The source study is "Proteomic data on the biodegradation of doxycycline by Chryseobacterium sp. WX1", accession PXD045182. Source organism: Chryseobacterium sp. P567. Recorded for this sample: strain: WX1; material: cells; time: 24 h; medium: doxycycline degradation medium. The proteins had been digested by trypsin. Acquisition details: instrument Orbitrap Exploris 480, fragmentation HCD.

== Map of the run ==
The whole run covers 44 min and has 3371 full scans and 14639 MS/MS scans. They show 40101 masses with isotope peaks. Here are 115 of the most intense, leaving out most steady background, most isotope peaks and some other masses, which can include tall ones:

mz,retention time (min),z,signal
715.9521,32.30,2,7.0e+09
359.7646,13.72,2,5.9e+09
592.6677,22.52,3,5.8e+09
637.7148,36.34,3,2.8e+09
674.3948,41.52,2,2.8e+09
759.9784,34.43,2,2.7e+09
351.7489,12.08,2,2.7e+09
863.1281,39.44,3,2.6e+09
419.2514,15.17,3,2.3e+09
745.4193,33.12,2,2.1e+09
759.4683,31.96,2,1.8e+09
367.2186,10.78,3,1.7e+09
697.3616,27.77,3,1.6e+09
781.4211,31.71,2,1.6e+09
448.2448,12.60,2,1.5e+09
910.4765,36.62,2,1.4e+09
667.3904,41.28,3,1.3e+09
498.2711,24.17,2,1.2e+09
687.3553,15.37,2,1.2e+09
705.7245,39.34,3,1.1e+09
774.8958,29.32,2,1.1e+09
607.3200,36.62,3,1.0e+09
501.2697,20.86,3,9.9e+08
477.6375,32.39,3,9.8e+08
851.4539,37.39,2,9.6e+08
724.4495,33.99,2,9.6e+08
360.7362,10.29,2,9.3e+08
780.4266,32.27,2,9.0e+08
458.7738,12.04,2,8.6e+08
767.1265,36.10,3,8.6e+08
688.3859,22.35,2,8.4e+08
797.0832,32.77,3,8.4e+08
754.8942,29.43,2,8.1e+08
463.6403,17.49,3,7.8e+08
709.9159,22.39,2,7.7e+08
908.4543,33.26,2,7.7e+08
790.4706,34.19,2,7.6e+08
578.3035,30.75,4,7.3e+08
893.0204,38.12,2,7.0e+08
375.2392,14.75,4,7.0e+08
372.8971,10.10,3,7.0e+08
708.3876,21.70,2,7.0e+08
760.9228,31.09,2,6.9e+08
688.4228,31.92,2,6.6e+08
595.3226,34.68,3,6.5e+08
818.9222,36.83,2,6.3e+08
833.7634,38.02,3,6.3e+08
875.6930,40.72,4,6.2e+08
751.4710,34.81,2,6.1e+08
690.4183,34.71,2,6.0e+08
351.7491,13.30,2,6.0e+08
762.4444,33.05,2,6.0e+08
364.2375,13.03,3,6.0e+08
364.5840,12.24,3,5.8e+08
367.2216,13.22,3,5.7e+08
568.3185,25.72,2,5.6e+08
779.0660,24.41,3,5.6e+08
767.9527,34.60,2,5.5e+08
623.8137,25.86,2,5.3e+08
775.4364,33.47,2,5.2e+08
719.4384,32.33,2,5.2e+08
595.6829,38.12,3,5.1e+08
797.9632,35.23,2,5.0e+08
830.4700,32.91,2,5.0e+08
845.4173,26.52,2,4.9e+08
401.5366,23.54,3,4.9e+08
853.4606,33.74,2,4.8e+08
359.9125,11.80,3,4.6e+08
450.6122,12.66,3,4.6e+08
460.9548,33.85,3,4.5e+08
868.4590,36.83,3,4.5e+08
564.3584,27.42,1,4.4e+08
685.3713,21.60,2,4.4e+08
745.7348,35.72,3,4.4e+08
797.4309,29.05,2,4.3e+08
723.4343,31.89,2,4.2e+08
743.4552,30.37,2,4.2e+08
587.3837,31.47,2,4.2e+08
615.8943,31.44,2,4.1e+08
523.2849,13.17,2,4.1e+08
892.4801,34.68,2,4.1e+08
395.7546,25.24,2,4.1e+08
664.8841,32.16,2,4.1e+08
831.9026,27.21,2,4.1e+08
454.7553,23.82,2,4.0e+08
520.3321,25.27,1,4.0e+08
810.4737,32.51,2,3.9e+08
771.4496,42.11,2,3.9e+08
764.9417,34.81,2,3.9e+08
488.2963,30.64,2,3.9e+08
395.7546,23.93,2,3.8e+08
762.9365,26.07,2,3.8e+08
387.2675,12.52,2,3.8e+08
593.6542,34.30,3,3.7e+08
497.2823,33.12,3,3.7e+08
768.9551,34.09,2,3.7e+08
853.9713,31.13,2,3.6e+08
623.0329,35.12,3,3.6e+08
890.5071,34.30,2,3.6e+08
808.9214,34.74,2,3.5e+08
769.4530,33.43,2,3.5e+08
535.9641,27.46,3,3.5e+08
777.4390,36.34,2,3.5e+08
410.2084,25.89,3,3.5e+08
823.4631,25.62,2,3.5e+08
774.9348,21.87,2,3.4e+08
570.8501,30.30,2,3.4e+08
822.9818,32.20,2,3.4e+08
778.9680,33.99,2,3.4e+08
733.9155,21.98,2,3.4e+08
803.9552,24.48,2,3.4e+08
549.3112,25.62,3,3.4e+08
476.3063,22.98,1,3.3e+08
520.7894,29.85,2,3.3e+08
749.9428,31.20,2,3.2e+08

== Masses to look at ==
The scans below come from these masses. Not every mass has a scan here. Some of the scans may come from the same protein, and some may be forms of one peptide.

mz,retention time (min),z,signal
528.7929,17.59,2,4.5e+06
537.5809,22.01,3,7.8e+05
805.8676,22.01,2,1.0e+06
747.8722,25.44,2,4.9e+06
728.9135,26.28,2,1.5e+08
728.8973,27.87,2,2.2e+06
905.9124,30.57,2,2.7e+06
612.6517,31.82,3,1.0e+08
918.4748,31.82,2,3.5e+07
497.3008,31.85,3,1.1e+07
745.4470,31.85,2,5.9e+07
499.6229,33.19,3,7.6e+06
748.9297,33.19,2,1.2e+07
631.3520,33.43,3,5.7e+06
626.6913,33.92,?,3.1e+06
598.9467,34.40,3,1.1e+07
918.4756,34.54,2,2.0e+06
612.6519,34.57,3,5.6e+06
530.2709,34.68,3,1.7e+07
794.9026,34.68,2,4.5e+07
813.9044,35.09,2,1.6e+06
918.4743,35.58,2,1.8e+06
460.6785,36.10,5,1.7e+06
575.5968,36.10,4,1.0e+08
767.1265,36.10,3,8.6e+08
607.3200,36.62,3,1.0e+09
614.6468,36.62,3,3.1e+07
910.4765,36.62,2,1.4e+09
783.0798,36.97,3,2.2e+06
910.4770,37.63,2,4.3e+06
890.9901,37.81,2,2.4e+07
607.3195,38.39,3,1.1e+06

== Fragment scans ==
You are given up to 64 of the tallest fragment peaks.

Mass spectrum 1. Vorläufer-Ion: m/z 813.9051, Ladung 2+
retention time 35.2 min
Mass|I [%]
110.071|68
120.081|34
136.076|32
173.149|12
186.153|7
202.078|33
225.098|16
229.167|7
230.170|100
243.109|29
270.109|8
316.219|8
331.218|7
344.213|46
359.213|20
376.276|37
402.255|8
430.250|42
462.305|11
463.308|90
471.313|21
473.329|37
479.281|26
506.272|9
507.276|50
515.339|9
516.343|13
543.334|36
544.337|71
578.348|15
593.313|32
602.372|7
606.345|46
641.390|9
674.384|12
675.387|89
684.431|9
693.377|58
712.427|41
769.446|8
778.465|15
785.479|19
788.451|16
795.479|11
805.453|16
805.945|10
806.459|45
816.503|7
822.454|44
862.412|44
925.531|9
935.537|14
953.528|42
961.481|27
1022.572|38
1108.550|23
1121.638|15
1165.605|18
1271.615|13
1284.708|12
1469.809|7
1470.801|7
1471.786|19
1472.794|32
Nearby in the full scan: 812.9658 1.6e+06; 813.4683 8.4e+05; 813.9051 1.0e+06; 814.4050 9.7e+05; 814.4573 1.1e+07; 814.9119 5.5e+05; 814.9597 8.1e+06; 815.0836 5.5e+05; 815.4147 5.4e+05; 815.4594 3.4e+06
Likeliest peptide: (tmt)-EAYPGDVFYLHS
Estimated probability: 0.99
From: ATP synthase subunit alpha (atpA, A0A411DI82, Chryseobacterium indologenes)
Fragment annotation:
ion	m/z
immonium H	110.07
immonium F	120.08
immonium Y	136.08
y2-18	225.10
whole tag	230.17
y2	243.11
int(PGD)	270.11
a1	331.22
b1	359.21
a2	402.26
b2	430.25
b3	593.31
b6	862.41
b7	961.48
b8	1108.55
b9	1271.62

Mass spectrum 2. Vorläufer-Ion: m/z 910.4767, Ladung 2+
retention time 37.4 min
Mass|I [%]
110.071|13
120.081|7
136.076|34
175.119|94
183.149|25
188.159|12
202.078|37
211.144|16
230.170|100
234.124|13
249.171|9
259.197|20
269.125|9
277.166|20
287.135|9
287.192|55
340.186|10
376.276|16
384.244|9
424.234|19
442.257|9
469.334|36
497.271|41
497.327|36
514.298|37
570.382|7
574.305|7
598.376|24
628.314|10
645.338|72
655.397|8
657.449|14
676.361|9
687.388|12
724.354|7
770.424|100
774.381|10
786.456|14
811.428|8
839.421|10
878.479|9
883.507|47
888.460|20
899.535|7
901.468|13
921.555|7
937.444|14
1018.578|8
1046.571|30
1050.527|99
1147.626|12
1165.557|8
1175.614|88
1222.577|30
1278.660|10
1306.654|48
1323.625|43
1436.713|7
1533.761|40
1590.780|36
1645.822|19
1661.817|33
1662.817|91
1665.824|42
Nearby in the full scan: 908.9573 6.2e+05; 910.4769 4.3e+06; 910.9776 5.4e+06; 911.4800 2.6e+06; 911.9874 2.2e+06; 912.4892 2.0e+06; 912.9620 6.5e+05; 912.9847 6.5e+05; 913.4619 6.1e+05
Likeliest peptide: (tmt)-GPITGDLYEMPLER
Estimated probability: 0.99
From: ATP synthase subunit alpha (atpA, A0A411DI82, Chryseobacterium indologenes)
Fragment annotation:
ion	m/z
immonium Y	136.08
y1	175.12
int(PI-28)	183.15
int(PI)	211.14
whole tag	230.17
a1	259.20
y2-17	287.14
b1	287.19
int(PLE)	340.19
b2	384.24
a3	469.33
y4-17	497.27
b3	497.33
y4	514.30
a4	570.38
b4	598.38
y5-17	628.31
y5	645.34
b5	655.40
b6	770.42
y6	774.38
b7	883.51
p-18(2+)	901.47
y7	937.44
a8	1018.58
b8	1046.57
y8	1050.53
a9	1147.63
y9	1165.56
b9	1175.61
y10	1222.58
a10	1278.66
b10	1306.65
y11	1323.63
y12	1436.71
y13	1533.76
b13	1645.82

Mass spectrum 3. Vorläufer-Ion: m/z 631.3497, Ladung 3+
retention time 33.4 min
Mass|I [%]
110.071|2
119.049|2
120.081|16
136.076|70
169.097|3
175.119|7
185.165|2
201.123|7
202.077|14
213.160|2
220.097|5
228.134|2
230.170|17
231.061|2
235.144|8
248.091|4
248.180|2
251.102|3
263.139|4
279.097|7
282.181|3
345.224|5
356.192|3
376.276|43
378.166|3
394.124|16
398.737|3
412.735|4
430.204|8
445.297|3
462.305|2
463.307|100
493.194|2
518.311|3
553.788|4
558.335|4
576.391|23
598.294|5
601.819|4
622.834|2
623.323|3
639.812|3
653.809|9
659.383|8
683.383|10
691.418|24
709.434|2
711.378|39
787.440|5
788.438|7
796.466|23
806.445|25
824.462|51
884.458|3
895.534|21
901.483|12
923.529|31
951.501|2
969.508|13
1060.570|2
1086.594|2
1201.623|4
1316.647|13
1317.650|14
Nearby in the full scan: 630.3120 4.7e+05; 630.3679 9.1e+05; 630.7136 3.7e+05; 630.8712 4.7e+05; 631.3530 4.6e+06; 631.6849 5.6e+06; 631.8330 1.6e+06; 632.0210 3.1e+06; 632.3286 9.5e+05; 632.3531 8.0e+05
Likeliest peptide: DTGRPALIVYDDLSK(tmt)
Estimated probability: 0.99
From: ATP synthase subunit alpha (atpA, A0A411DI82, Chryseobacterium indologenes)
Fragment annotation:
ion	m/z
immonium Y	136.08
int(PA)	169.10
int(IV-28)	185.17
int(LS)	201.12
int(IV)	213.16
whole tag	230.17
int(DD)	231.06
int(VY-28)	235.14
int(YD-28)	251.10
int(VY)	263.14
int(YD)	279.10
int(PAL)	282.18
b7(2+)	356.19
y1	376.28
int(VYD)	378.17
int(YDD)	394.12
b8(2+)	412.74
b4	430.20
y2-18	445.30
y2	463.31
int(VYDD)	493.19
y3	576.39
b6	598.29
a7	683.38
y4	691.42
b7	711.38
y5-18	788.44
a8	796.47
y5	806.45
b8	824.46
a9	895.53
b9	923.53
y6-18	951.50
y6	969.51
b10	1086.59
b11	1201.62
b12	1316.65
b12 iso1	1317.65

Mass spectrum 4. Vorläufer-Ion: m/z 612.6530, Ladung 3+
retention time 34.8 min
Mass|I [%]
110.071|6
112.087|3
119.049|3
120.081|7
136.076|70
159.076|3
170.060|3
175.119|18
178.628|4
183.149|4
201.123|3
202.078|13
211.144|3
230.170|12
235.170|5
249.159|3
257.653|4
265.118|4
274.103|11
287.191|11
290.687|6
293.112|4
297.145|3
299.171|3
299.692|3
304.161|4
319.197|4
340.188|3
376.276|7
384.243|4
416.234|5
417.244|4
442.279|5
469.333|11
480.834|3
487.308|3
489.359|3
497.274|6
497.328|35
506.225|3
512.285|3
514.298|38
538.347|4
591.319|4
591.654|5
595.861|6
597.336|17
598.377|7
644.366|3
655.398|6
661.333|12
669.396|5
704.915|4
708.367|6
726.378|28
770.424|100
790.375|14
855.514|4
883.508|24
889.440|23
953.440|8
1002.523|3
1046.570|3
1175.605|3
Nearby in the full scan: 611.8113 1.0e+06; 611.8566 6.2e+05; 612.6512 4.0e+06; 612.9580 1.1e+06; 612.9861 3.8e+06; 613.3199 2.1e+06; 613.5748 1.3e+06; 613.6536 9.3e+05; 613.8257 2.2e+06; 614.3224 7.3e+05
Compared with scan 2, the neutral mass is about 16.00 Da heavier. The peaks in common include scan 2's b4, b5, b6, b7, b8, b9, y1 and y4. Moved by the same mass: scan 2's y5 to 661.33, y6 to 790.38, y7 to 953.44.
Likeliest peptide: (tmt)-GPITGDLYEM(ox)PLER
Estimated probability: 0.99
From: ATP synthase subunit alpha (atpA, A0A411DI82, Chryseobacterium indologenes)
Fragment annotation:
ion	m/z
immonium R-17	112.09
immonium Y	136.08
int(TG)	159.08
y1	175.12
int(PI-28)	183.15
int(PI)	211.14
whole tag	230.17
y4(2+)	257.65
int(YE-28)	265.12
int(TGD)	274.10
b1	287.19
int(YE)	293.11
y2	304.16
int(PLE)	340.19
b2	384.24
y3	417.24
a3	469.33
y4-17	497.27
b3	497.33
y4	514.30
p-64(3+)	591.32
p-64(3+) iso1	591.65
y5-64	597.34
b4	598.38
b5	655.40
y5	661.33
y6-64	726.38
b6	770.42
y6	790.38
a7	855.51
b7	883.51
y7-64	889.44
y7	953.44
y8-64	1002.52
b8	1046.57
b9	1175.61

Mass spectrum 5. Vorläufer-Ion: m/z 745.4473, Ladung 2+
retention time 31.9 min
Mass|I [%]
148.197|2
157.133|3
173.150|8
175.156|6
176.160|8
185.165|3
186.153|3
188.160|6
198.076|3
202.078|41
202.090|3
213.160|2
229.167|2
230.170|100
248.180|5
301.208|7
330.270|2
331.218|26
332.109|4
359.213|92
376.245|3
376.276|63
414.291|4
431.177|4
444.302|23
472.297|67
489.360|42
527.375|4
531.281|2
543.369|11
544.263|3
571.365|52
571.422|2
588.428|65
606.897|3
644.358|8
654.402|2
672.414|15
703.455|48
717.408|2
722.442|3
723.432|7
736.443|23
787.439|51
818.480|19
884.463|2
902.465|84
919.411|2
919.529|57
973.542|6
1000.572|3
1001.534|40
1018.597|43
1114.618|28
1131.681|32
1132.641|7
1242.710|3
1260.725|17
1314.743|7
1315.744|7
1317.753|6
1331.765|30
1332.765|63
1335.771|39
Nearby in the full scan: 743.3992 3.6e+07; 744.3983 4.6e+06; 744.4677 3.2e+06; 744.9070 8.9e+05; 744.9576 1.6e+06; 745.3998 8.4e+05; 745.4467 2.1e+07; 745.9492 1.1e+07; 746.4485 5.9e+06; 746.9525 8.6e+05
Likeliest peptide: (tmt)-EIVTDDVLK(tmt)
Estimated probability: 0.99
From: Peptidylprolyl isomerase (EU348_21290, A0A411DT60, Chryseobacterium indologenes)
Fragment annotation:
ion	m/z
int(IV-28)	185.17
int(IV)	213.16
whole tag	230.17
a1	331.22
int(TDD)	332.11
b1	359.21
y1	376.28
int(VTDD)	431.18
a2	444.30
b2	472.30
y2	489.36
a3	543.37
b3	571.37
y3	588.43
b4-18	654.40
b4	672.41
y4	703.46
p-18(2+)	736.44
b5	787.44
y5	818.48
b6-18	884.46
b6	902.47
y6	919.53
a7	973.54
b7	1001.53
y7	1018.60
b8	1114.62
y8	1131.68

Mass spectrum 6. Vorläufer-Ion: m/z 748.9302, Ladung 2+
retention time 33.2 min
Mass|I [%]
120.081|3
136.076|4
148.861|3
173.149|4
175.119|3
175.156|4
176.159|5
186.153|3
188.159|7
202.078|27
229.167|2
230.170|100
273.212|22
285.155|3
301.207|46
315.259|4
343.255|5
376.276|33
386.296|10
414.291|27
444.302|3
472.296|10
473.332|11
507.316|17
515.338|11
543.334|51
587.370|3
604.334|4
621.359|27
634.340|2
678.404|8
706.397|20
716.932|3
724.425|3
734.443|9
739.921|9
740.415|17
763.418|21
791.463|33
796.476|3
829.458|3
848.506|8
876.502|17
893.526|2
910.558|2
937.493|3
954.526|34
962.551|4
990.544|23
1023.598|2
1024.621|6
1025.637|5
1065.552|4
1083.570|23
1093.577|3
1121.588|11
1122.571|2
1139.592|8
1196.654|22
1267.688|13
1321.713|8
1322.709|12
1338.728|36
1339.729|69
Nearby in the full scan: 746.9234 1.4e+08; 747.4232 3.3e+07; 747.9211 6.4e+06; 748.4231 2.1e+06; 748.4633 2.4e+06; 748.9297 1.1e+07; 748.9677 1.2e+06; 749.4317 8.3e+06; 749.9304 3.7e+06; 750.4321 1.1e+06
Likeliest peptide: (tmt)-ALEYGLNMK(tmt)
Estimated probability: 0.99
From: DUF2892 domain-containing protein (EG352_18820, A0AAD1DXQ9, Chryseobacterium indologenes)
Fragment annotation:
ion	m/z
immonium Y	136.08
whole tag	230.17
a1	273.21
int(GLN)	285.16
b1	301.21
y1	376.28
a2	386.30
b2	414.29
y2	507.32
a3	515.34
b3	543.33
y3-17	604.33
y3	621.36
a4	678.40
b4	706.40
y4	734.44
p-18(2+)	739.92
p-17(2+)	740.42
b5	763.42
y5	791.46
a6	848.51
b6	876.50
y6-17	937.49
y6	954.53
a7	962.55
b7	990.54
y7-18	1065.55
y7	1083.57
b8	1121.59
y8	1196.65

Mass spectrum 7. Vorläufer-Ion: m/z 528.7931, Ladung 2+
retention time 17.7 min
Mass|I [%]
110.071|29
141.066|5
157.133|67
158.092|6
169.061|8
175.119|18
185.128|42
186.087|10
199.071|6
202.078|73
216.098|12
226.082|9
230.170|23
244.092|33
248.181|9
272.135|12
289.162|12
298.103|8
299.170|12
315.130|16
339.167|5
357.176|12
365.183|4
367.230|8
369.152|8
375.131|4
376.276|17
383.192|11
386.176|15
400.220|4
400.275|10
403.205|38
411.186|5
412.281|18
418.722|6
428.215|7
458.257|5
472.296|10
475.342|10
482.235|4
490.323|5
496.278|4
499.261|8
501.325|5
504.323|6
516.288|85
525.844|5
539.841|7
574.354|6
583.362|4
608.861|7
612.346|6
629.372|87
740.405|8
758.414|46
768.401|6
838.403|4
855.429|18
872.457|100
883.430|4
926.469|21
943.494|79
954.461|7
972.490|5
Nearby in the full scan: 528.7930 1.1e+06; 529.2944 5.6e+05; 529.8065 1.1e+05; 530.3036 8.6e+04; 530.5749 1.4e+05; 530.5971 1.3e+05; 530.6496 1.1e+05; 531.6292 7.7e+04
Likeliest peptide: IANELLNNR
Estimated probability: 0.99
From: MarR family transcriptional regulator (EU348_21960, A0A411DU50, Chryseobacterium indologenes)
Fragment annotation:
ion	m/z
a2	157.13
y1-17	158.09
y1	175.12
b2	185.13
int(AN)	186.09
int(NE-28)	216.10
int(NE-18)	226.08
int(NE)	244.09
y2-17	272.14
y2	289.16
b3	299.17
int(ANE)	315.13
int(NEL-18)	339.17
int(NEL)	357.18
y3-17	386.18
a4	400.22
y3	403.21
b4-17	411.19
b4	428.22
y4-17	499.26
y4	516.29
y5-17	612.35
y5	629.37
y6-18	740.41
y6	758.41
y7-17	855.43
y7	872.46
y8-17	926.47
y8	943.49

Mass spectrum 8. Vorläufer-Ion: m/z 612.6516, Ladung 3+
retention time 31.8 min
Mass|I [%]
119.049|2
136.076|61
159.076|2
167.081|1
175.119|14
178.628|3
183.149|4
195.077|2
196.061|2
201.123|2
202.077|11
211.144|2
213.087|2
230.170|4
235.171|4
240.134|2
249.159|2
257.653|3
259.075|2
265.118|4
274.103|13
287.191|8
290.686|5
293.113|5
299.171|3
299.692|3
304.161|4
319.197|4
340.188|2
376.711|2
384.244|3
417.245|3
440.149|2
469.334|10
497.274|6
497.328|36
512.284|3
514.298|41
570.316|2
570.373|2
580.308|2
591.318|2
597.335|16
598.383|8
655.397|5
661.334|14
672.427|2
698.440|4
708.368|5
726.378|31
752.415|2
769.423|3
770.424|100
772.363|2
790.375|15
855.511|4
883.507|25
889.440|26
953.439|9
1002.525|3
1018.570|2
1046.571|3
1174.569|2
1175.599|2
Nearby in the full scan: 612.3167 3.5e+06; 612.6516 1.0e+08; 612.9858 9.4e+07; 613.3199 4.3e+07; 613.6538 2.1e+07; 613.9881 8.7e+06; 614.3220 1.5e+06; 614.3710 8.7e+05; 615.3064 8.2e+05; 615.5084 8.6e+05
Same precursor as scan 4, but 3 min earlier. Recurring here: scan 4's y1, y2, y3, y4, y4(2+), y5, y6 and y7.
Likeliest peptide: (tmt)-GPITGDLYEM(ox)PLER
Estimated probability: 0.99
From: ATP synthase subunit alpha (atpA, A0A411DI82, Chryseobacterium indologenes)
Fragment annotation:
ion	m/z
immonium Y	136.08
int(TG)	159.08
y1	175.12
int(PI-28)	183.15
int(PI)	211.14
whole tag	230.17
y4(2+)	257.65
int(YE-28)	265.12
int(TGD)	274.10
b1	287.19
int(YE)	293.11
y2	304.16
int(PLE)	340.19
b2	384.24
y3	417.25
int(YEM(ox))	440.15
a3	469.33
y4-17	497.27
b3	497.33
y4	514.30
p-64(3+)	591.32
y5-64	597.34
b5	655.40
y5	661.33
y6-64	726.38
b6-18	752.42
b6	770.42
y6-18	772.36
y6	790.38
a7	855.51
b7	883.51
y7-64	889.44
y7	953.44
y8-64	1002.53
a8	1018.57
b8	1046.57
y10-64	1174.57

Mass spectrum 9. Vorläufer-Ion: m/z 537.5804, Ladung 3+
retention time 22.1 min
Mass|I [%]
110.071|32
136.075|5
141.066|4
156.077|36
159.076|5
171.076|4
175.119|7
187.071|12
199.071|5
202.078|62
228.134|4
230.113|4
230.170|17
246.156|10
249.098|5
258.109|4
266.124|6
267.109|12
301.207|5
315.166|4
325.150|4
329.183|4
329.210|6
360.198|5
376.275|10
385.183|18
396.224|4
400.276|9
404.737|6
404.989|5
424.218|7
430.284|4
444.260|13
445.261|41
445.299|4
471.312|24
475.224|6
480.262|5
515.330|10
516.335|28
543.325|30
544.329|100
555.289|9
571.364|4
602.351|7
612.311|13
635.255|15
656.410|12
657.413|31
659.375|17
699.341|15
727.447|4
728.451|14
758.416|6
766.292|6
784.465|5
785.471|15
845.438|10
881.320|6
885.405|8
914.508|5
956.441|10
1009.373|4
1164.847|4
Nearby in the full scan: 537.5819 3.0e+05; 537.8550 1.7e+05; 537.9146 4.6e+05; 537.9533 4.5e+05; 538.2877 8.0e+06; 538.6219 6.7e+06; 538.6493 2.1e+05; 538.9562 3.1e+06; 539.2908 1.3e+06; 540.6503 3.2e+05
Likeliest peptide: (tmt)-AVAMGADMC(cam)N(deam)NAR
Estimated probability: 0.95
From: a variant or close relative of FMN-binding glutamate synthase family protein (EU348_14945, A0A411DQ19, Chryseobacterium indologenes)
Fragment annotation:
ion	m/z
y1	175.12
whole tag	230.17
y2	246.16
b1	301.21
y3	360.20
b2	400.28
b3	471.31
y4	475.22
b4	602.35
y5	635.26
b5	659.38
y6	766.29
b7	845.44
y7	881.32
y9	1009.37

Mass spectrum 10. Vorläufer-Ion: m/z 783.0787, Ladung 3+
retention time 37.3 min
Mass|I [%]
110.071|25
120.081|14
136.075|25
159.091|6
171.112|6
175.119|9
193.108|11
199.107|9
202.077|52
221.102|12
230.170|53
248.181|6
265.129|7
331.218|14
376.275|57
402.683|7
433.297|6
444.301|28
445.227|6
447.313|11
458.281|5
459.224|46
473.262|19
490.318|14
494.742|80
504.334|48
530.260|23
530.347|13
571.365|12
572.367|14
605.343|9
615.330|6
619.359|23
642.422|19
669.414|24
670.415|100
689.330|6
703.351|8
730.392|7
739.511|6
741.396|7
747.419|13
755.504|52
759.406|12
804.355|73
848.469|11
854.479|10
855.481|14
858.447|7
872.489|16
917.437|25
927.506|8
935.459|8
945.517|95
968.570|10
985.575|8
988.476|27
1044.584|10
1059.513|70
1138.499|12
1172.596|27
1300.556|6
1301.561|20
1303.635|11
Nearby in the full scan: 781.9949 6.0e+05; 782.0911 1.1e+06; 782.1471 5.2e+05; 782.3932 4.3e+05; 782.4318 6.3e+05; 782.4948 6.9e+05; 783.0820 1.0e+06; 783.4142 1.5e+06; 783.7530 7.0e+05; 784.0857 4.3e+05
Likeliest peptide: (tmt)-TNEN(deam)DIAALMVPTQDGAK(tmt)
Estimated probability: 0.55
Close rivals: (tmt)-TN(deam)ENDIAALMVPTQDGAK(tmt) [0.40]
From: Efflux RND transporter permease subunit (EU348_02275, A0A411DI43, Chryseobacterium indologenes)
Fragment annotation, taking the likeliest candidate:
ion	m/z
whole tag	230.17
b1	331.22
y1	376.28
y2	447.31
y7(2+)	473.26
y3	504.33
y4	619.36
b4	689.33
y5-17	730.39
y5	747.42
b5	804.36
y6	848.47
b6	917.44
y7-18	927.51
y7	945.52
b7	988.48
y8	1044.58
b8	1059.51
b9	1172.60
b10	1303.64

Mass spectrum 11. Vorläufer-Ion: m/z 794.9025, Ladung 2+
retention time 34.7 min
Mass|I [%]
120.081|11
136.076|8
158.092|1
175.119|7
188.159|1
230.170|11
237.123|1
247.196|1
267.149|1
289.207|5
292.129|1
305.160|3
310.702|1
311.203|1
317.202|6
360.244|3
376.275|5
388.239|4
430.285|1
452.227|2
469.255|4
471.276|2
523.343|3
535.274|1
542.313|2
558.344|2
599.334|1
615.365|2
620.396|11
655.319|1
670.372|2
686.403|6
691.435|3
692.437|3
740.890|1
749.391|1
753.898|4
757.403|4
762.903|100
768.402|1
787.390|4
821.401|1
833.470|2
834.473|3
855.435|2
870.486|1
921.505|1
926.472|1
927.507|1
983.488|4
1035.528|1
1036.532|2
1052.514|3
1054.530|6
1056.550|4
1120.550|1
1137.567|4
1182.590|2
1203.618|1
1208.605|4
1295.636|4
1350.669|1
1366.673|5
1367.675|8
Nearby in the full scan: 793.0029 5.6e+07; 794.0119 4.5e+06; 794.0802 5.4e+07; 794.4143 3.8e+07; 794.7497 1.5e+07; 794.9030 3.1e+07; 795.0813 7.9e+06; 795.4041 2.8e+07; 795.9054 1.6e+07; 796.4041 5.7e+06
Likeliest peptide: (tmt)-SAM(ox)AGASIGEFFR
Estimated probability: 0.99
From: ATP synthase subunit alpha (atpA, A0A411DI82, Chryseobacterium indologenes)
Fragment annotation:
ion	m/z
immonium F	120.08
y1-17	158.09
y1	175.12
whole tag	230.17
a1	289.21
y2-17	305.16
b1	317.20
a2	360.24
b2	388.24
y3-17	452.23
y3	469.26
b3-64	471.28
b3	535.27
b4-64	542.31
b5-64	599.33
y5	655.32
b6-64	670.37
b7-64	757.40
p-64(2+)	762.90
y6	768.40
b7	821.40
y7	855.44
b8-64	870.49
y8	926.47
b9-64	927.51
y9	983.49
y10	1054.53
b10-64	1056.55
b10	1120.55
y11-64	1137.57
b11-64	1203.62
y12-64	1208.61

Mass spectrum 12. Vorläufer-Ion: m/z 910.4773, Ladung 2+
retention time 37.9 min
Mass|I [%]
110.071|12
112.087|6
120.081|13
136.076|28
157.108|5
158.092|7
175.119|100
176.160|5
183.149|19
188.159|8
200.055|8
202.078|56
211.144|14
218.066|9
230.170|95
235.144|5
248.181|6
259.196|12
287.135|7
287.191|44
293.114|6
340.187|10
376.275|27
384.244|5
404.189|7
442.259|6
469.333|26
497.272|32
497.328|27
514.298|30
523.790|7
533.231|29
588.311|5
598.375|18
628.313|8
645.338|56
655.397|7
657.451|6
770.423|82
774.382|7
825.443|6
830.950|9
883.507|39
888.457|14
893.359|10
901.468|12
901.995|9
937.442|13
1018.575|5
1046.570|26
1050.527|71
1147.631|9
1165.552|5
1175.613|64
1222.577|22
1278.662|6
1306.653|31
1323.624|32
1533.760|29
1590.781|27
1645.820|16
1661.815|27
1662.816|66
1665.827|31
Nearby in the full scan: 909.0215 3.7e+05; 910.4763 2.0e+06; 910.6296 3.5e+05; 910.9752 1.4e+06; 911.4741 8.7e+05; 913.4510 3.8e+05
Same precursor as scan 2. Recurring here: scan 2's y5, y6, y7, y8, y9, y10, y11 and y13.
Likeliest peptide: (tmt)-GPITGDLYEMPLER
Estimated probability: 0.99
From: ATP synthase subunit alpha (atpA, A0A411DI82, Chryseobacterium indologenes)
Fragment annotation:
ion	m/z
immonium R-17	112.09
immonium Y	136.08
y1-18	157.11
y1-17	158.09
y1	175.12
int(PI-28)	183.15
int(PI)	211.14
whole tag	230.17
a1	259.20
y2-17	287.14
b1	287.19
int(YE)	293.11
int(PLE)	340.19
b2	384.24
a3	469.33
y4-17	497.27
b3	497.33
y4	514.30
b4	598.38
y5-17	628.31
y5	645.34
b5	655.40
b6	770.42
y6	774.38
b7	883.51
p-18(2+)	901.47
y7	937.44
a8	1018.58
b8	1046.57
y8	1050.53
y9	1165.55
b9	1175.61
y10	1222.58
a10	1278.66
b10	1306.65
y11	1323.62
y13	1533.76
b13	1645.82

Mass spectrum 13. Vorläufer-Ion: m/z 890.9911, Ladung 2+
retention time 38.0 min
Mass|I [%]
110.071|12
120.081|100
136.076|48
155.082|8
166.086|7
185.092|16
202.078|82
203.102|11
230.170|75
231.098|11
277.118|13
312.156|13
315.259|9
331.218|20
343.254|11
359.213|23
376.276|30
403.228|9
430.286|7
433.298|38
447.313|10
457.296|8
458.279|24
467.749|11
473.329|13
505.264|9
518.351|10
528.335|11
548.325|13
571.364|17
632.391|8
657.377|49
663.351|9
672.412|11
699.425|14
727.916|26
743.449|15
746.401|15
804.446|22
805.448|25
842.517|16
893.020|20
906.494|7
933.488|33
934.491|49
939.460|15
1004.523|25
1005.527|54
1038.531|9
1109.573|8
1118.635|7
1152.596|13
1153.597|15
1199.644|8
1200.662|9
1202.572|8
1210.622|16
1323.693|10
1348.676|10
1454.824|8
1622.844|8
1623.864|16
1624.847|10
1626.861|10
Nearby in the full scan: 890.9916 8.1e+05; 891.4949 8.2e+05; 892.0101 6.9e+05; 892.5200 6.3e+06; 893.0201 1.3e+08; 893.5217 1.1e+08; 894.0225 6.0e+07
Likeliest peptide: (tmt)-EVITAVFEDDGK(tmt)
Estimated probability: 0.99
From: Peptidylprolyl isomerase (EU348_21290, A0A411DT60, Chryseobacterium indologenes)
Fragment annotation:
ion	m/z
immonium F	120.08
whole tag	230.17
a1	331.22
b1	359.21
y1	376.28
a2	430.29
y2	433.30
b2	458.28
y3	548.33
b3	571.36
y4	663.35
b4	672.41
b5	743.45
b6	842.52
y6	939.46
y7	1038.53
y8	1109.57
b8	1118.64
y9	1210.62
y10	1323.69
b10	1348.68

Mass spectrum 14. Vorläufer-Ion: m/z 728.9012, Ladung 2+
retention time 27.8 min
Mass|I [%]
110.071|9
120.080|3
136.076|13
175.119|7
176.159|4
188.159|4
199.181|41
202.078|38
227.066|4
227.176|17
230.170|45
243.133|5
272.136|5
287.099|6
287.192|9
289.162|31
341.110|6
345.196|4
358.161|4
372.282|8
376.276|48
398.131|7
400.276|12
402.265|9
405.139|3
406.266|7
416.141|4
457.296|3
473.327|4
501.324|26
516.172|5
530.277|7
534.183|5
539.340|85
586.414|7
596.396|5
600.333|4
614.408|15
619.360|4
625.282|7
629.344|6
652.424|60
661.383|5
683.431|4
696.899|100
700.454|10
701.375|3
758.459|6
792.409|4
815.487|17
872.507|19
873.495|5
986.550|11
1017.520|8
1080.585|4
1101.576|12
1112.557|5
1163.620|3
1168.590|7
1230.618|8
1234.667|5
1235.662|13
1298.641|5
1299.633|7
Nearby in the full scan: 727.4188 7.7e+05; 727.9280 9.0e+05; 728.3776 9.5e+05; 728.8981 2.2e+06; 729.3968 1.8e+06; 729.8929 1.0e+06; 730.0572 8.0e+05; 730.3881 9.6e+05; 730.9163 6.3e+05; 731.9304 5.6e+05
Likeliest peptide: LLEDNGYIYK(tmt)
Estimated probability: 0.99
From: MarR family transcriptional regulator (EU348_21960, A0A411DU50, Chryseobacterium indologenes)
Fragment annotation:
ion	m/z
immonium Y	136.08
a2	199.18
b2	227.18
whole tag	230.17
int(DNG)	287.10
int(LED)	358.16
y1	376.28
int(EDNG)	416.14
y2	539.34
b6-17	625.28
y3	652.42
y4	815.49
y5	872.51
y6	986.55
y7	1101.58
y8	1230.62

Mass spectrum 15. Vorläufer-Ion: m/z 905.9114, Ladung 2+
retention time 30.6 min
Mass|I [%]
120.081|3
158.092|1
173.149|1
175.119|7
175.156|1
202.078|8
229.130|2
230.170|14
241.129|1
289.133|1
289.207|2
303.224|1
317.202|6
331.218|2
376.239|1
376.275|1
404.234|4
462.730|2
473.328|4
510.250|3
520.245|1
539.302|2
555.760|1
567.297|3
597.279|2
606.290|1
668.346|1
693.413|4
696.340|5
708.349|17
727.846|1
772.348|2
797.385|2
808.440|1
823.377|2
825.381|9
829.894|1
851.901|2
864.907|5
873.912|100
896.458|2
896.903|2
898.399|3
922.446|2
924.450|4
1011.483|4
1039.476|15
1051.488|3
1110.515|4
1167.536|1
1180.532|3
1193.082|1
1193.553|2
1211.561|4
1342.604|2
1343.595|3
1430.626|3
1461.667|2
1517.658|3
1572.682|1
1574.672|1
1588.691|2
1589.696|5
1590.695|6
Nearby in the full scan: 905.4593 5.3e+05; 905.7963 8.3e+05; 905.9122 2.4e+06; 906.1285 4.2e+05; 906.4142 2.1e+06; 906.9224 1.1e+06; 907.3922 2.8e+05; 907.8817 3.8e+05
Likeliest peptide: (tmt)-SSYEEVDATM(ox)FMR
Estimated probability: 0.55
Close rivals: (tmt)-SSYEEVDATMFM(ox)R [0.40]
From: FMN-binding glutamate synthase family protein (EU348_14945, A0A411DQ19, Chryseobacterium indologenes)
Fragment annotation, taking the likeliest candidate:
ion	m/z
immonium F	120.08
y1-17	158.09
y1	175.12
whole tag	230.17
y2-17	289.13
a1	289.21
b1	317.20
a2	376.24
b2	404.23
a3	539.30
b3	567.30
a4	668.35
b4	696.34
y6-64	708.35
y6	772.35
a5	797.39
y7-64	823.38
b5	825.38
p-64(2+)	873.91
a6	896.46
p-18(2+)	896.90
y8-64	922.45
b6	924.45
a7	1011.48
b7	1039.48
y9-64	1051.49
b8	1110.52
y10-64	1180.53
b9-18	1193.55
b9	1211.56
y11-64	1343.60
y12-64	1430.63

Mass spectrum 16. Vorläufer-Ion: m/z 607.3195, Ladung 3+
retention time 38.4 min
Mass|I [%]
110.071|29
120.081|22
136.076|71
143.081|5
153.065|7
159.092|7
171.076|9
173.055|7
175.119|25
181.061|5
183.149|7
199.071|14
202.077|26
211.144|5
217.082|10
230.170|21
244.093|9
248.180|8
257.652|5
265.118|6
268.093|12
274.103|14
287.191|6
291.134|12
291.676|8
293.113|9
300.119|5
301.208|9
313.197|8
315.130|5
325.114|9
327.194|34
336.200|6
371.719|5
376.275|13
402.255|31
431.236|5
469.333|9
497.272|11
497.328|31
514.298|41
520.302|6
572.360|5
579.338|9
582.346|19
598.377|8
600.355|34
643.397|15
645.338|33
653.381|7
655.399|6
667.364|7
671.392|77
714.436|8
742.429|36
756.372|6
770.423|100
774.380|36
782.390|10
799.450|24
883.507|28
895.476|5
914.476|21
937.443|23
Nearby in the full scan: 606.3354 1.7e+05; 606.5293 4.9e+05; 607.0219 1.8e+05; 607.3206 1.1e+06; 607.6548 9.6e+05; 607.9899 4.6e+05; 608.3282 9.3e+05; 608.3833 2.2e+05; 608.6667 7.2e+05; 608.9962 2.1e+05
The same neutral mass as scan 2, at another charge. The peaks in common include scan 2's b5, b6, b7, y1, y4, y5, y6 and y7.
Likeliest peptide: (tmt)-GPITGDLYEMPLER
Estimated probability: 0.99
From: ATP synthase subunit alpha (atpA, A0A411DI82, Chryseobacterium indologenes)
Fragment annotation:
ion	m/z
immonium Y	136.08
y1	175.12
whole tag	230.17
y4(2+)	257.65
int(TGD)	274.10
b1	287.19
a3	469.33
y4-17	497.27
b3	497.33
y4	514.30
b4	598.38
y5	645.34
b5	655.40
a6	742.43
y6-18	756.37
b6	770.42
y6	774.38
b7	883.51
y7	937.44

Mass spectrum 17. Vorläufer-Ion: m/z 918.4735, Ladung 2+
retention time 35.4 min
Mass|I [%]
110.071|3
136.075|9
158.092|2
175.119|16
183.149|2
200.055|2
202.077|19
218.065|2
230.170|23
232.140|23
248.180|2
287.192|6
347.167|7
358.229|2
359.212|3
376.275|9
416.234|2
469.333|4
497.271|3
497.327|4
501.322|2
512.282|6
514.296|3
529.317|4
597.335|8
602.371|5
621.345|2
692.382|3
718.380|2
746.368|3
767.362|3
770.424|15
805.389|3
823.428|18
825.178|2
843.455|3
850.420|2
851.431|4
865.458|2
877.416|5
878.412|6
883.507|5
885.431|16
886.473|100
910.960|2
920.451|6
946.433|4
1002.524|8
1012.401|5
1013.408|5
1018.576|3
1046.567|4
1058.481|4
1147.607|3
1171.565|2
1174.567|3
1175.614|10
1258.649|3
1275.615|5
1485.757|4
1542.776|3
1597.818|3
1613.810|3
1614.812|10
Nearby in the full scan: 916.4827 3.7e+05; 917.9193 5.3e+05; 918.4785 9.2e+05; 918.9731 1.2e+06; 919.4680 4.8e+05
Same neutral mass as scan 8, in a different charge state, but 4 min later. The peaks in common include that scan's b1, b3, b6, b7, b8, y1 and y4.
Likeliest peptide: (tmt)-GPITGDLYEM(ox)PLER
Estimated probability: 0.99
From: ATP synthase subunit alpha (atpA, A0A411DI82, Chryseobacterium indologenes)
Fragment annotation:
ion	m/z
immonium Y	136.08
y1-17	158.09
y1	175.12
whole tag	230.17
b1	287.19
a3	469.33
y4-17	497.27
b3	497.33
y4	514.30
y5-64	597.34
b6	770.42
b7	883.51
p-64(2+)	886.47
y8-64	1002.52
a8	1018.58
b8	1046.57
y10-64	1174.57
b9	1175.61
b10-64	1258.65
y11-64	1275.62
y13-64	1485.76

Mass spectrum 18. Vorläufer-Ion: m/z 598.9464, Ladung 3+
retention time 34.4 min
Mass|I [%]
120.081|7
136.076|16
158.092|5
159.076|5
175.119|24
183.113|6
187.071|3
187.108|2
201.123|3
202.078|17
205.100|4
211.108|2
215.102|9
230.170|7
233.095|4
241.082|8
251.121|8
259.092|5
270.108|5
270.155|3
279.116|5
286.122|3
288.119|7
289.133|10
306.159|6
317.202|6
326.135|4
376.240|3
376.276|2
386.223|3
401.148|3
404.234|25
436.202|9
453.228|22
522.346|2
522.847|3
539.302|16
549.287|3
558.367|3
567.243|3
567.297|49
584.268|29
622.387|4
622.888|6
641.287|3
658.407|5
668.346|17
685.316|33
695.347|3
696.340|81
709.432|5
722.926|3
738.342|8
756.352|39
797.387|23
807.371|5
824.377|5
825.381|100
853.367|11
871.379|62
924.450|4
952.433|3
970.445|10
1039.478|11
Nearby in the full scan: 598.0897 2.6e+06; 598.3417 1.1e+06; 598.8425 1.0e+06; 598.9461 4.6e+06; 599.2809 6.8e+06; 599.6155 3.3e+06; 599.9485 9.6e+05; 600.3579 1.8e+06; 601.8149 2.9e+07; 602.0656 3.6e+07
Likeliest peptide: (tmt)-SSYEEVDATMFMR
Estimated probability: 0.99
From: FMN-binding glutamate synthase family protein (EU348_14945, A0A411DQ19, Chryseobacterium indologenes)
Fragment annotation:
ion	m/z
immonium F	120.08
immonium Y	136.08
y1-17	158.09
int(DA-28)	159.08
y1	175.12
int(DA)	187.07
int(VD-28)	187.11
int(TM-28)	205.10
int(VD)	215.10
whole tag	230.17
int(TM)	233.10
int(EE-18)	241.08
int(MF-28)	251.12
int(EE)	259.09
int(DAT-18)	270.11
int(MF)	279.12
int(DAT)	288.12
y2-17	289.13
y2	306.16
b1	317.20
a2	376.24
b2-18	386.22
b2	404.23
y3	453.23
a3	539.30
b3-18	549.29
y4-17	567.24
b3	567.30
y4	584.27
a4	668.35
y5	685.32
b4	696.34
y6-18	738.34
y6	756.35
a5	797.39
b5-18	807.37
b5	825.38
y7-18	853.37
y7	871.38
b6	924.45
y8-18	952.43
y8	970.45
b7	1039.48

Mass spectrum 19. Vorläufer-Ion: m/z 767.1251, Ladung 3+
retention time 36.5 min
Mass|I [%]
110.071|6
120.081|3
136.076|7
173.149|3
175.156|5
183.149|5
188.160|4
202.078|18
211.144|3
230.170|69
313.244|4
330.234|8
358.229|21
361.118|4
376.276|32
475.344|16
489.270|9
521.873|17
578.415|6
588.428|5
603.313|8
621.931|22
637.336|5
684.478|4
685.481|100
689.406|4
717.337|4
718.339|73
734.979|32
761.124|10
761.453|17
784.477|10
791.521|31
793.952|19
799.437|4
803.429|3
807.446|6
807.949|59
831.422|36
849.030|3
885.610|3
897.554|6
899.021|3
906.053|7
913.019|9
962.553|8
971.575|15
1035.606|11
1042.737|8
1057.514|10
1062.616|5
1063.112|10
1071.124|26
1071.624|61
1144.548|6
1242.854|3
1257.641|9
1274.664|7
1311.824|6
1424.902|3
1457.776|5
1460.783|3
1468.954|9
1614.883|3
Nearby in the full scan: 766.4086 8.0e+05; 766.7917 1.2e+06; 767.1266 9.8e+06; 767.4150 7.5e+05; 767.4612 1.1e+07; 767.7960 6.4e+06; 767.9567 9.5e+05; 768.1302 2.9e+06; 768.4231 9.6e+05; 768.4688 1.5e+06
Likeliest peptide: (tmt)-QMNDLPESLK(tmt)PIVK(tmt)
Estimated probability: 0.99
From: ATP synthase subunit alpha (atpA, A0A411DI82, Chryseobacterium indologenes)
Fragment annotation:
ion	m/z
int(LP-28)	183.15
int(LP)	211.14
whole tag	230.17
a1	330.23
b1	358.23
int(MND)	361.12
y1	376.28
y2	475.34
b2	489.27
y5(2+)	521.87
y6(2+)	578.42
y3	588.43
b3	603.31
y7(2+)	621.93
y4	685.48
b4	718.34
y9(2+)	734.98
p-18(3+)	761.12
p-17(3+)	761.45
int(PESLK(tmt))	784.48
y10(2+)	791.52
b10-17(2+)	799.44
a5	803.43
b10(2+)	807.95
b5	831.42
y11(2+)	849.03
y12(2+)	906.05
b12(2+)	913.02
b13(2+)	962.55
y13(2+)	971.58
y5	1042.74
b7	1057.51
b8	1144.55
y7	1242.85
b9	1257.64
y9	1468.95
b10	1614.88

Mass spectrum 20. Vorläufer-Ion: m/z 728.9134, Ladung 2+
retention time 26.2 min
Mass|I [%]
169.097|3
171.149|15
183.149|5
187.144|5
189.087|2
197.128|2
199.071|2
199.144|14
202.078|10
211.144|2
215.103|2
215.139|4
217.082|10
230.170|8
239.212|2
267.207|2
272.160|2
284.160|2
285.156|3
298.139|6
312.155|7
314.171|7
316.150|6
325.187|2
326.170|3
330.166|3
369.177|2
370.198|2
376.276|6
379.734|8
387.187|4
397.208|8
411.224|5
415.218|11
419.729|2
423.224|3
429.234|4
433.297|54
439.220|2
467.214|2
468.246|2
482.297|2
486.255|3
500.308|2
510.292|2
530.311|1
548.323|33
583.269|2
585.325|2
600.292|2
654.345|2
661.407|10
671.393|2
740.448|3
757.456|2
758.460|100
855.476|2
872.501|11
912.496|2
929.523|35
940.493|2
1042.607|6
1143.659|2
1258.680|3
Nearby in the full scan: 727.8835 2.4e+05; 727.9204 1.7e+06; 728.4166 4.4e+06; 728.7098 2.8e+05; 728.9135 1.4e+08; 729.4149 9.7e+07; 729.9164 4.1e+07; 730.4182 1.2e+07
Likeliest peptide: VVDTLGNPIDGK(tmt)
Estimated probability: 0.99
From: ATP synthase subunit alpha (atpA, A0A411DI82, Chryseobacterium indologenes)
Fragment annotation:
ion	m/z
a2	171.15
int(PI-28)	183.15
int(TL-28)	187.14
int(DT-28)	189.09
int(TL-18)	197.13
int(DT-18)	199.07
b2	199.14
int(PI)	211.14
int(VD)	215.10
int(TL)	215.14
int(DT)	217.08
whole tag	230.17
int(TLG)	272.16
int(LGN)	285.16
int(VDT-18)	298.14
int(DTL-18)	312.16
b3	314.17
int(VDT)	316.15
int(NPI)	325.19
int(PID)	326.17
int(DTL)	330.17
y1	376.28
int(DTLG)	387.19
b4-18	397.21
b4	415.22
int(VDTL)	429.23
y2	433.30
b5-18	510.29
y3-18	530.31
y3	548.32
b6	585.33
y4	661.41
y5-18	740.45
y5	758.46
y6-17	855.48
y6	872.50
y7-17	912.50
y7	929.52
y8	1042.61
y9	1143.66
y10	1258.68

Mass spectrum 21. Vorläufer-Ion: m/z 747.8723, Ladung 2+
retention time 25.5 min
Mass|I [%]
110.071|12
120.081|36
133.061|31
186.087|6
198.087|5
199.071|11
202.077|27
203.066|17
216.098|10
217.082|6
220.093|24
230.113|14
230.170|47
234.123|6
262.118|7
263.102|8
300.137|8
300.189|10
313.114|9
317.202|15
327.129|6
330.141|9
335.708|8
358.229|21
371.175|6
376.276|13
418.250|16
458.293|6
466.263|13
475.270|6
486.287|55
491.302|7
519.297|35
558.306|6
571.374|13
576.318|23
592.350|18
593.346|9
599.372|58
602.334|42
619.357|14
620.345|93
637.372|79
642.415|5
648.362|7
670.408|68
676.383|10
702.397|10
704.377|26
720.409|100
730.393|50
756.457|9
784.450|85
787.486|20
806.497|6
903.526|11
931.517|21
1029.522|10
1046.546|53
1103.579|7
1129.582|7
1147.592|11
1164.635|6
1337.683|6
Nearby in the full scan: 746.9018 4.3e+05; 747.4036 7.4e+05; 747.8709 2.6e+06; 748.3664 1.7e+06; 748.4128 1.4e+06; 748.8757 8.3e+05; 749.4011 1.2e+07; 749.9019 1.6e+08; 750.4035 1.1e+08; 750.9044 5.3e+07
Likeliest peptide: (tmt)-QQLANFDTQSN
Estimated probability: 0.99
From: ATP synthase subunit alpha (atpA, A0A411DI82, Chryseobacterium indologenes)
Fragment annotation:
ion	m/z
immonium F	120.08
y1	133.06
y2-17	203.07
y2	220.09
whole tag	230.17
y3-18	330.14
b1	358.23
a2	458.29
b2	486.29
a3	571.37
b3	599.37
a4	642.42
b4	670.41
a5	756.46
b5	784.45
a6	903.53
b6	931.52
b7-17	1029.52
b7	1046.55
b8-18	1129.58
b8	1147.59

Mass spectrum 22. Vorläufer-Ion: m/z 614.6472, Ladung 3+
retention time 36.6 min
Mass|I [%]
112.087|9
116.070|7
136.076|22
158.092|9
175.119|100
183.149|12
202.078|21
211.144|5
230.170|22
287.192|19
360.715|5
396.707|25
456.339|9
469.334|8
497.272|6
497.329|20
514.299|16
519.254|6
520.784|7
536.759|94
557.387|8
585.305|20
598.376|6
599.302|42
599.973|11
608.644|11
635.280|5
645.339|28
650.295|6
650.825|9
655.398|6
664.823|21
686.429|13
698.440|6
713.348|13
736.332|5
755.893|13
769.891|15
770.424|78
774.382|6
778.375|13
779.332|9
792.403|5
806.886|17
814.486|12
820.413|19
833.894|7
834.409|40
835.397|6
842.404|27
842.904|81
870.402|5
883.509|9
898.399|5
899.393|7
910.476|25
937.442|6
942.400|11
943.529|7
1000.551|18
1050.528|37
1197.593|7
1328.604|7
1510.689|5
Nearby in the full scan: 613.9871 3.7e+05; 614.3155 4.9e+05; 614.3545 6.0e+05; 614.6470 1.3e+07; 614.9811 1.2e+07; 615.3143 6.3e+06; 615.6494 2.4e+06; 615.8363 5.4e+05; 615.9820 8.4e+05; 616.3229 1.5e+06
Relative to scan 12, this peptide measures about 21.98 Da heavier. Shared peaks include that scan's b4, b5, y1, y4, y5, y6, y7 and y8. Moved by the same mass: that scan's b6 to 792.40, b9 to 1197.59.
Likeliest peptide: (tmt)-GPITGDLYEMPLER with a sodium ion in place of a proton (+21.982 Da); the site is not settled
Estimated probability: 0.90
From: ATP synthase subunit alpha (atpA, A0A411DI82, Chryseobacterium indologenes)
Fragment annotation:
ion	m/z
immonium R-17	112.09
immonium Y	136.08
y1-17	158.09
y1	175.12
whole tag	230.17
b1	287.19
a3	469.33
y4-17	497.27
b3	497.33
y4	514.30
y13(3+)	519.25
b4	598.38
p-18(3+)	608.64
y5	645.34
b5	655.40
y6	774.38
y13(2+)	778.38
b6	792.40
y7	937.44
y8	1050.53
b9	1197.59

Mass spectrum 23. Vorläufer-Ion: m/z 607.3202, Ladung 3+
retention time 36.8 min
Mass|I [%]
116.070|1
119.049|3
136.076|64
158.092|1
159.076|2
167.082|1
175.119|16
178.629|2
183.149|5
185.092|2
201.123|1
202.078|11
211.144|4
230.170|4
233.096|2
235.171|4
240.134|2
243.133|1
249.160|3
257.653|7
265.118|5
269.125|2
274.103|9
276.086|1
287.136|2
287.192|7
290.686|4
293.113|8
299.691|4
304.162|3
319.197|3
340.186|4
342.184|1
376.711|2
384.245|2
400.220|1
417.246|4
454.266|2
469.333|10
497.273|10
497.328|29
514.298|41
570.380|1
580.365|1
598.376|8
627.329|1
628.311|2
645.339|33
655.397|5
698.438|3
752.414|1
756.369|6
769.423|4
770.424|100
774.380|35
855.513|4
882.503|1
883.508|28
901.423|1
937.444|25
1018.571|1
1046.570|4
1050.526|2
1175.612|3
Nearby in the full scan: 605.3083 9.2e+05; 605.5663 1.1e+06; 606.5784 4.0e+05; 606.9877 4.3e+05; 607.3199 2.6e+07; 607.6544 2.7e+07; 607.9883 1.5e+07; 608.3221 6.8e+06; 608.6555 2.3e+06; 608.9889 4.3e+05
Same neutral mass as scan 2, at another charge. Shared peaks include scan 2's b8, b9, y1, y4, y5, y6, y7 and y8.
Likeliest peptide: (tmt)-GPITGDLYEMPLER
Estimated probability: 0.99
From: ATP synthase subunit alpha (atpA, A0A411DI82, Chryseobacterium indologenes)
Fragment annotation:
ion	m/z
immonium Y	136.08
y1-17	158.09
int(TG)	159.08
y1	175.12
int(PI-28)	183.15
int(PI)	211.14
whole tag	230.17
int(LE)	243.13
y4(2+)	257.65
int(YE-28)	265.12
int(TGD)	274.10
y2-17	287.14
b1	287.19
int(YE)	293.11
y2	304.16
int(PLE)	340.19
int(MPL)	342.18
b2	384.25
y3-17	400.22
y3	417.25
a3	469.33
y4-17	497.27
b3	497.33
y4	514.30
a4	570.38
b4-18	580.37
b4	598.38
y5-18	627.33
y5-17	628.31
y5	645.34
b5	655.40
b6-18	752.41
y6-18	756.37
b6	770.42
y6	774.38
a7	855.51
b7	883.51
y7	937.44
a8	1018.57
b8	1046.57
y8	1050.53
b9	1175.61

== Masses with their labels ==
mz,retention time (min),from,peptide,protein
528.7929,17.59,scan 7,IANELLNNR,MarR family transcriptional regulator (A0A411DU50)
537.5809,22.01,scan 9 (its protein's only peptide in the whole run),(tmt)-AVAMGADMC(cam)N(deam)NAR,a variant or close relative of FMN-binding glutamate synthase family protein (A0A411DQ19) (rests on one peptide)
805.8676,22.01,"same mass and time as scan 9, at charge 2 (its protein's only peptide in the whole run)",(tmt)-AVAMGADMC(cam)N(deam)NAR,a variant or close relative of FMN-binding glutamate synthase family protein (A0A411DQ19) (rests on one peptide)
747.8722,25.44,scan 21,(tmt)-QQLANFDTQSN,atpA
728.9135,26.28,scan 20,VVDTLGNPIDGK(tmt),atpA
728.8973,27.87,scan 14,LLEDNGYIYK(tmt),MarR family transcriptional regulator (A0A411DU50)
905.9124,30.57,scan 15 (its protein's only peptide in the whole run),(tmt)-SSYEEVDATM(ox)FMR (site uncertain),FMN-binding glutamate synthase family protein (A0A411DQ19) (rests on one peptide)
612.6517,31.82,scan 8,(tmt)-GPITGDLYEM(ox)PLER,atpA
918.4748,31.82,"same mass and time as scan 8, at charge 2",(tmt)-GPITGDLYEM(ox)PLER,atpA
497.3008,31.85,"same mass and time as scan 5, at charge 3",(tmt)-EIVTDDVLK(tmt),Peptidylprolyl isomerase (A0A411DT60)
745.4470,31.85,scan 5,(tmt)-EIVTDDVLK(tmt),Peptidylprolyl isomerase (A0A411DT60)
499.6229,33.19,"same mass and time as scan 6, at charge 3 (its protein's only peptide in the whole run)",(tmt)-ALEYGLNMK(tmt),DUF2892 domain-containing protein (A0AAD1DXQ9) (rests on one peptide)
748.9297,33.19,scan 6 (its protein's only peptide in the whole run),(tmt)-ALEYGLNMK(tmt),DUF2892 domain-containing protein (A0AAD1DXQ9) (rests on one peptide)
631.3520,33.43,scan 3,DTGRPALIVYDDLSK(tmt),atpA
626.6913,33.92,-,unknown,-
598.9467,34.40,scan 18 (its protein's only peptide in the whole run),(tmt)-SSYEEVDATMFMR,FMN-binding glutamate synthase family protein (A0A411DQ19) (rests on one peptide)
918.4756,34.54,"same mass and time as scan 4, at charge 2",(tmt)-GPITGDLYEM(ox)PLER,atpA
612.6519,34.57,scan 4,(tmt)-GPITGDLYEM(ox)PLER,atpA
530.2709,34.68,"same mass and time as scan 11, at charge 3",(tmt)-SAM(ox)AGASIGEFFR,atpA
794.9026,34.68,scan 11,(tmt)-SAM(ox)AGASIGEFFR,atpA
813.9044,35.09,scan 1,(tmt)-EAYPGDVFYLHS,atpA
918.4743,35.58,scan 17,(tmt)-GPITGDLYEM(ox)PLER,atpA
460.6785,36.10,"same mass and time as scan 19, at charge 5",(tmt)-QMNDLPESLK(tmt)PIVK(tmt),atpA
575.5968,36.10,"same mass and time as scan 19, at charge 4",(tmt)-QMNDLPESLK(tmt)PIVK(tmt),atpA
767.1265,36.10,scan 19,(tmt)-QMNDLPESLK(tmt)PIVK(tmt),atpA
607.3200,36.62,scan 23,(tmt)-GPITGDLYEMPLER,atpA
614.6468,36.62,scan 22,(tmt)-GPITGDLYEMPLER + a sodium ion in place of a proton (+21.982 Da) (site open),atpA
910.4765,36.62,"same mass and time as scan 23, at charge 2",(tmt)-GPITGDLYEMPLER,atpA
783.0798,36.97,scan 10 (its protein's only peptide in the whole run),(tmt)-TNEN(deam)DIAALMVPTQDGAK(tmt) (site uncertain),Efflux RND transporter permease subunit (A0A411DI43) (rests on one peptide)
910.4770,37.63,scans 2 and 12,(tmt)-GPITGDLYEMPLER,atpA
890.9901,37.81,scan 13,(tmt)-EVITAVFEDDGK(tmt),Peptidylprolyl isomerase (A0A411DT60)
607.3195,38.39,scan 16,(tmt)-GPITGDLYEMPLER,atpA

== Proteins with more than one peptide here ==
- Scans 1, 2, 3, 4, 8, 11, 12, 16, 17, 19, 20, 21, 22 and 23: 7 peptides of ATP synthase subunit alpha (atpA, A0A411DI82, Chryseobacterium indologenes). These scans cover residues 15-25, 108-133, 245-272, 291-302 and 320-333 of its 525 residues.
- Scans 5 and 13: 2 peptides of Peptidylprolyl isomerase (EU348_21290, A0A411DT60, Chryseobacterium indologenes). These scans cover residues 78-86 and 128-139 of its 147 residues.
- Scans 7 and 14: 2 peptides of MarR family transcriptional regulator (EU348_21960, A0A411DU50, Chryseobacterium indologenes). These scans cover residues 74-83 and 141-149 of its 150 residues.
- Scans 9, 15 and 18: 2 peptides of FMN-binding glutamate synthase family protein (EU348_14945, A0A411DQ19, Chryseobacterium indologenes) or of its close relatives.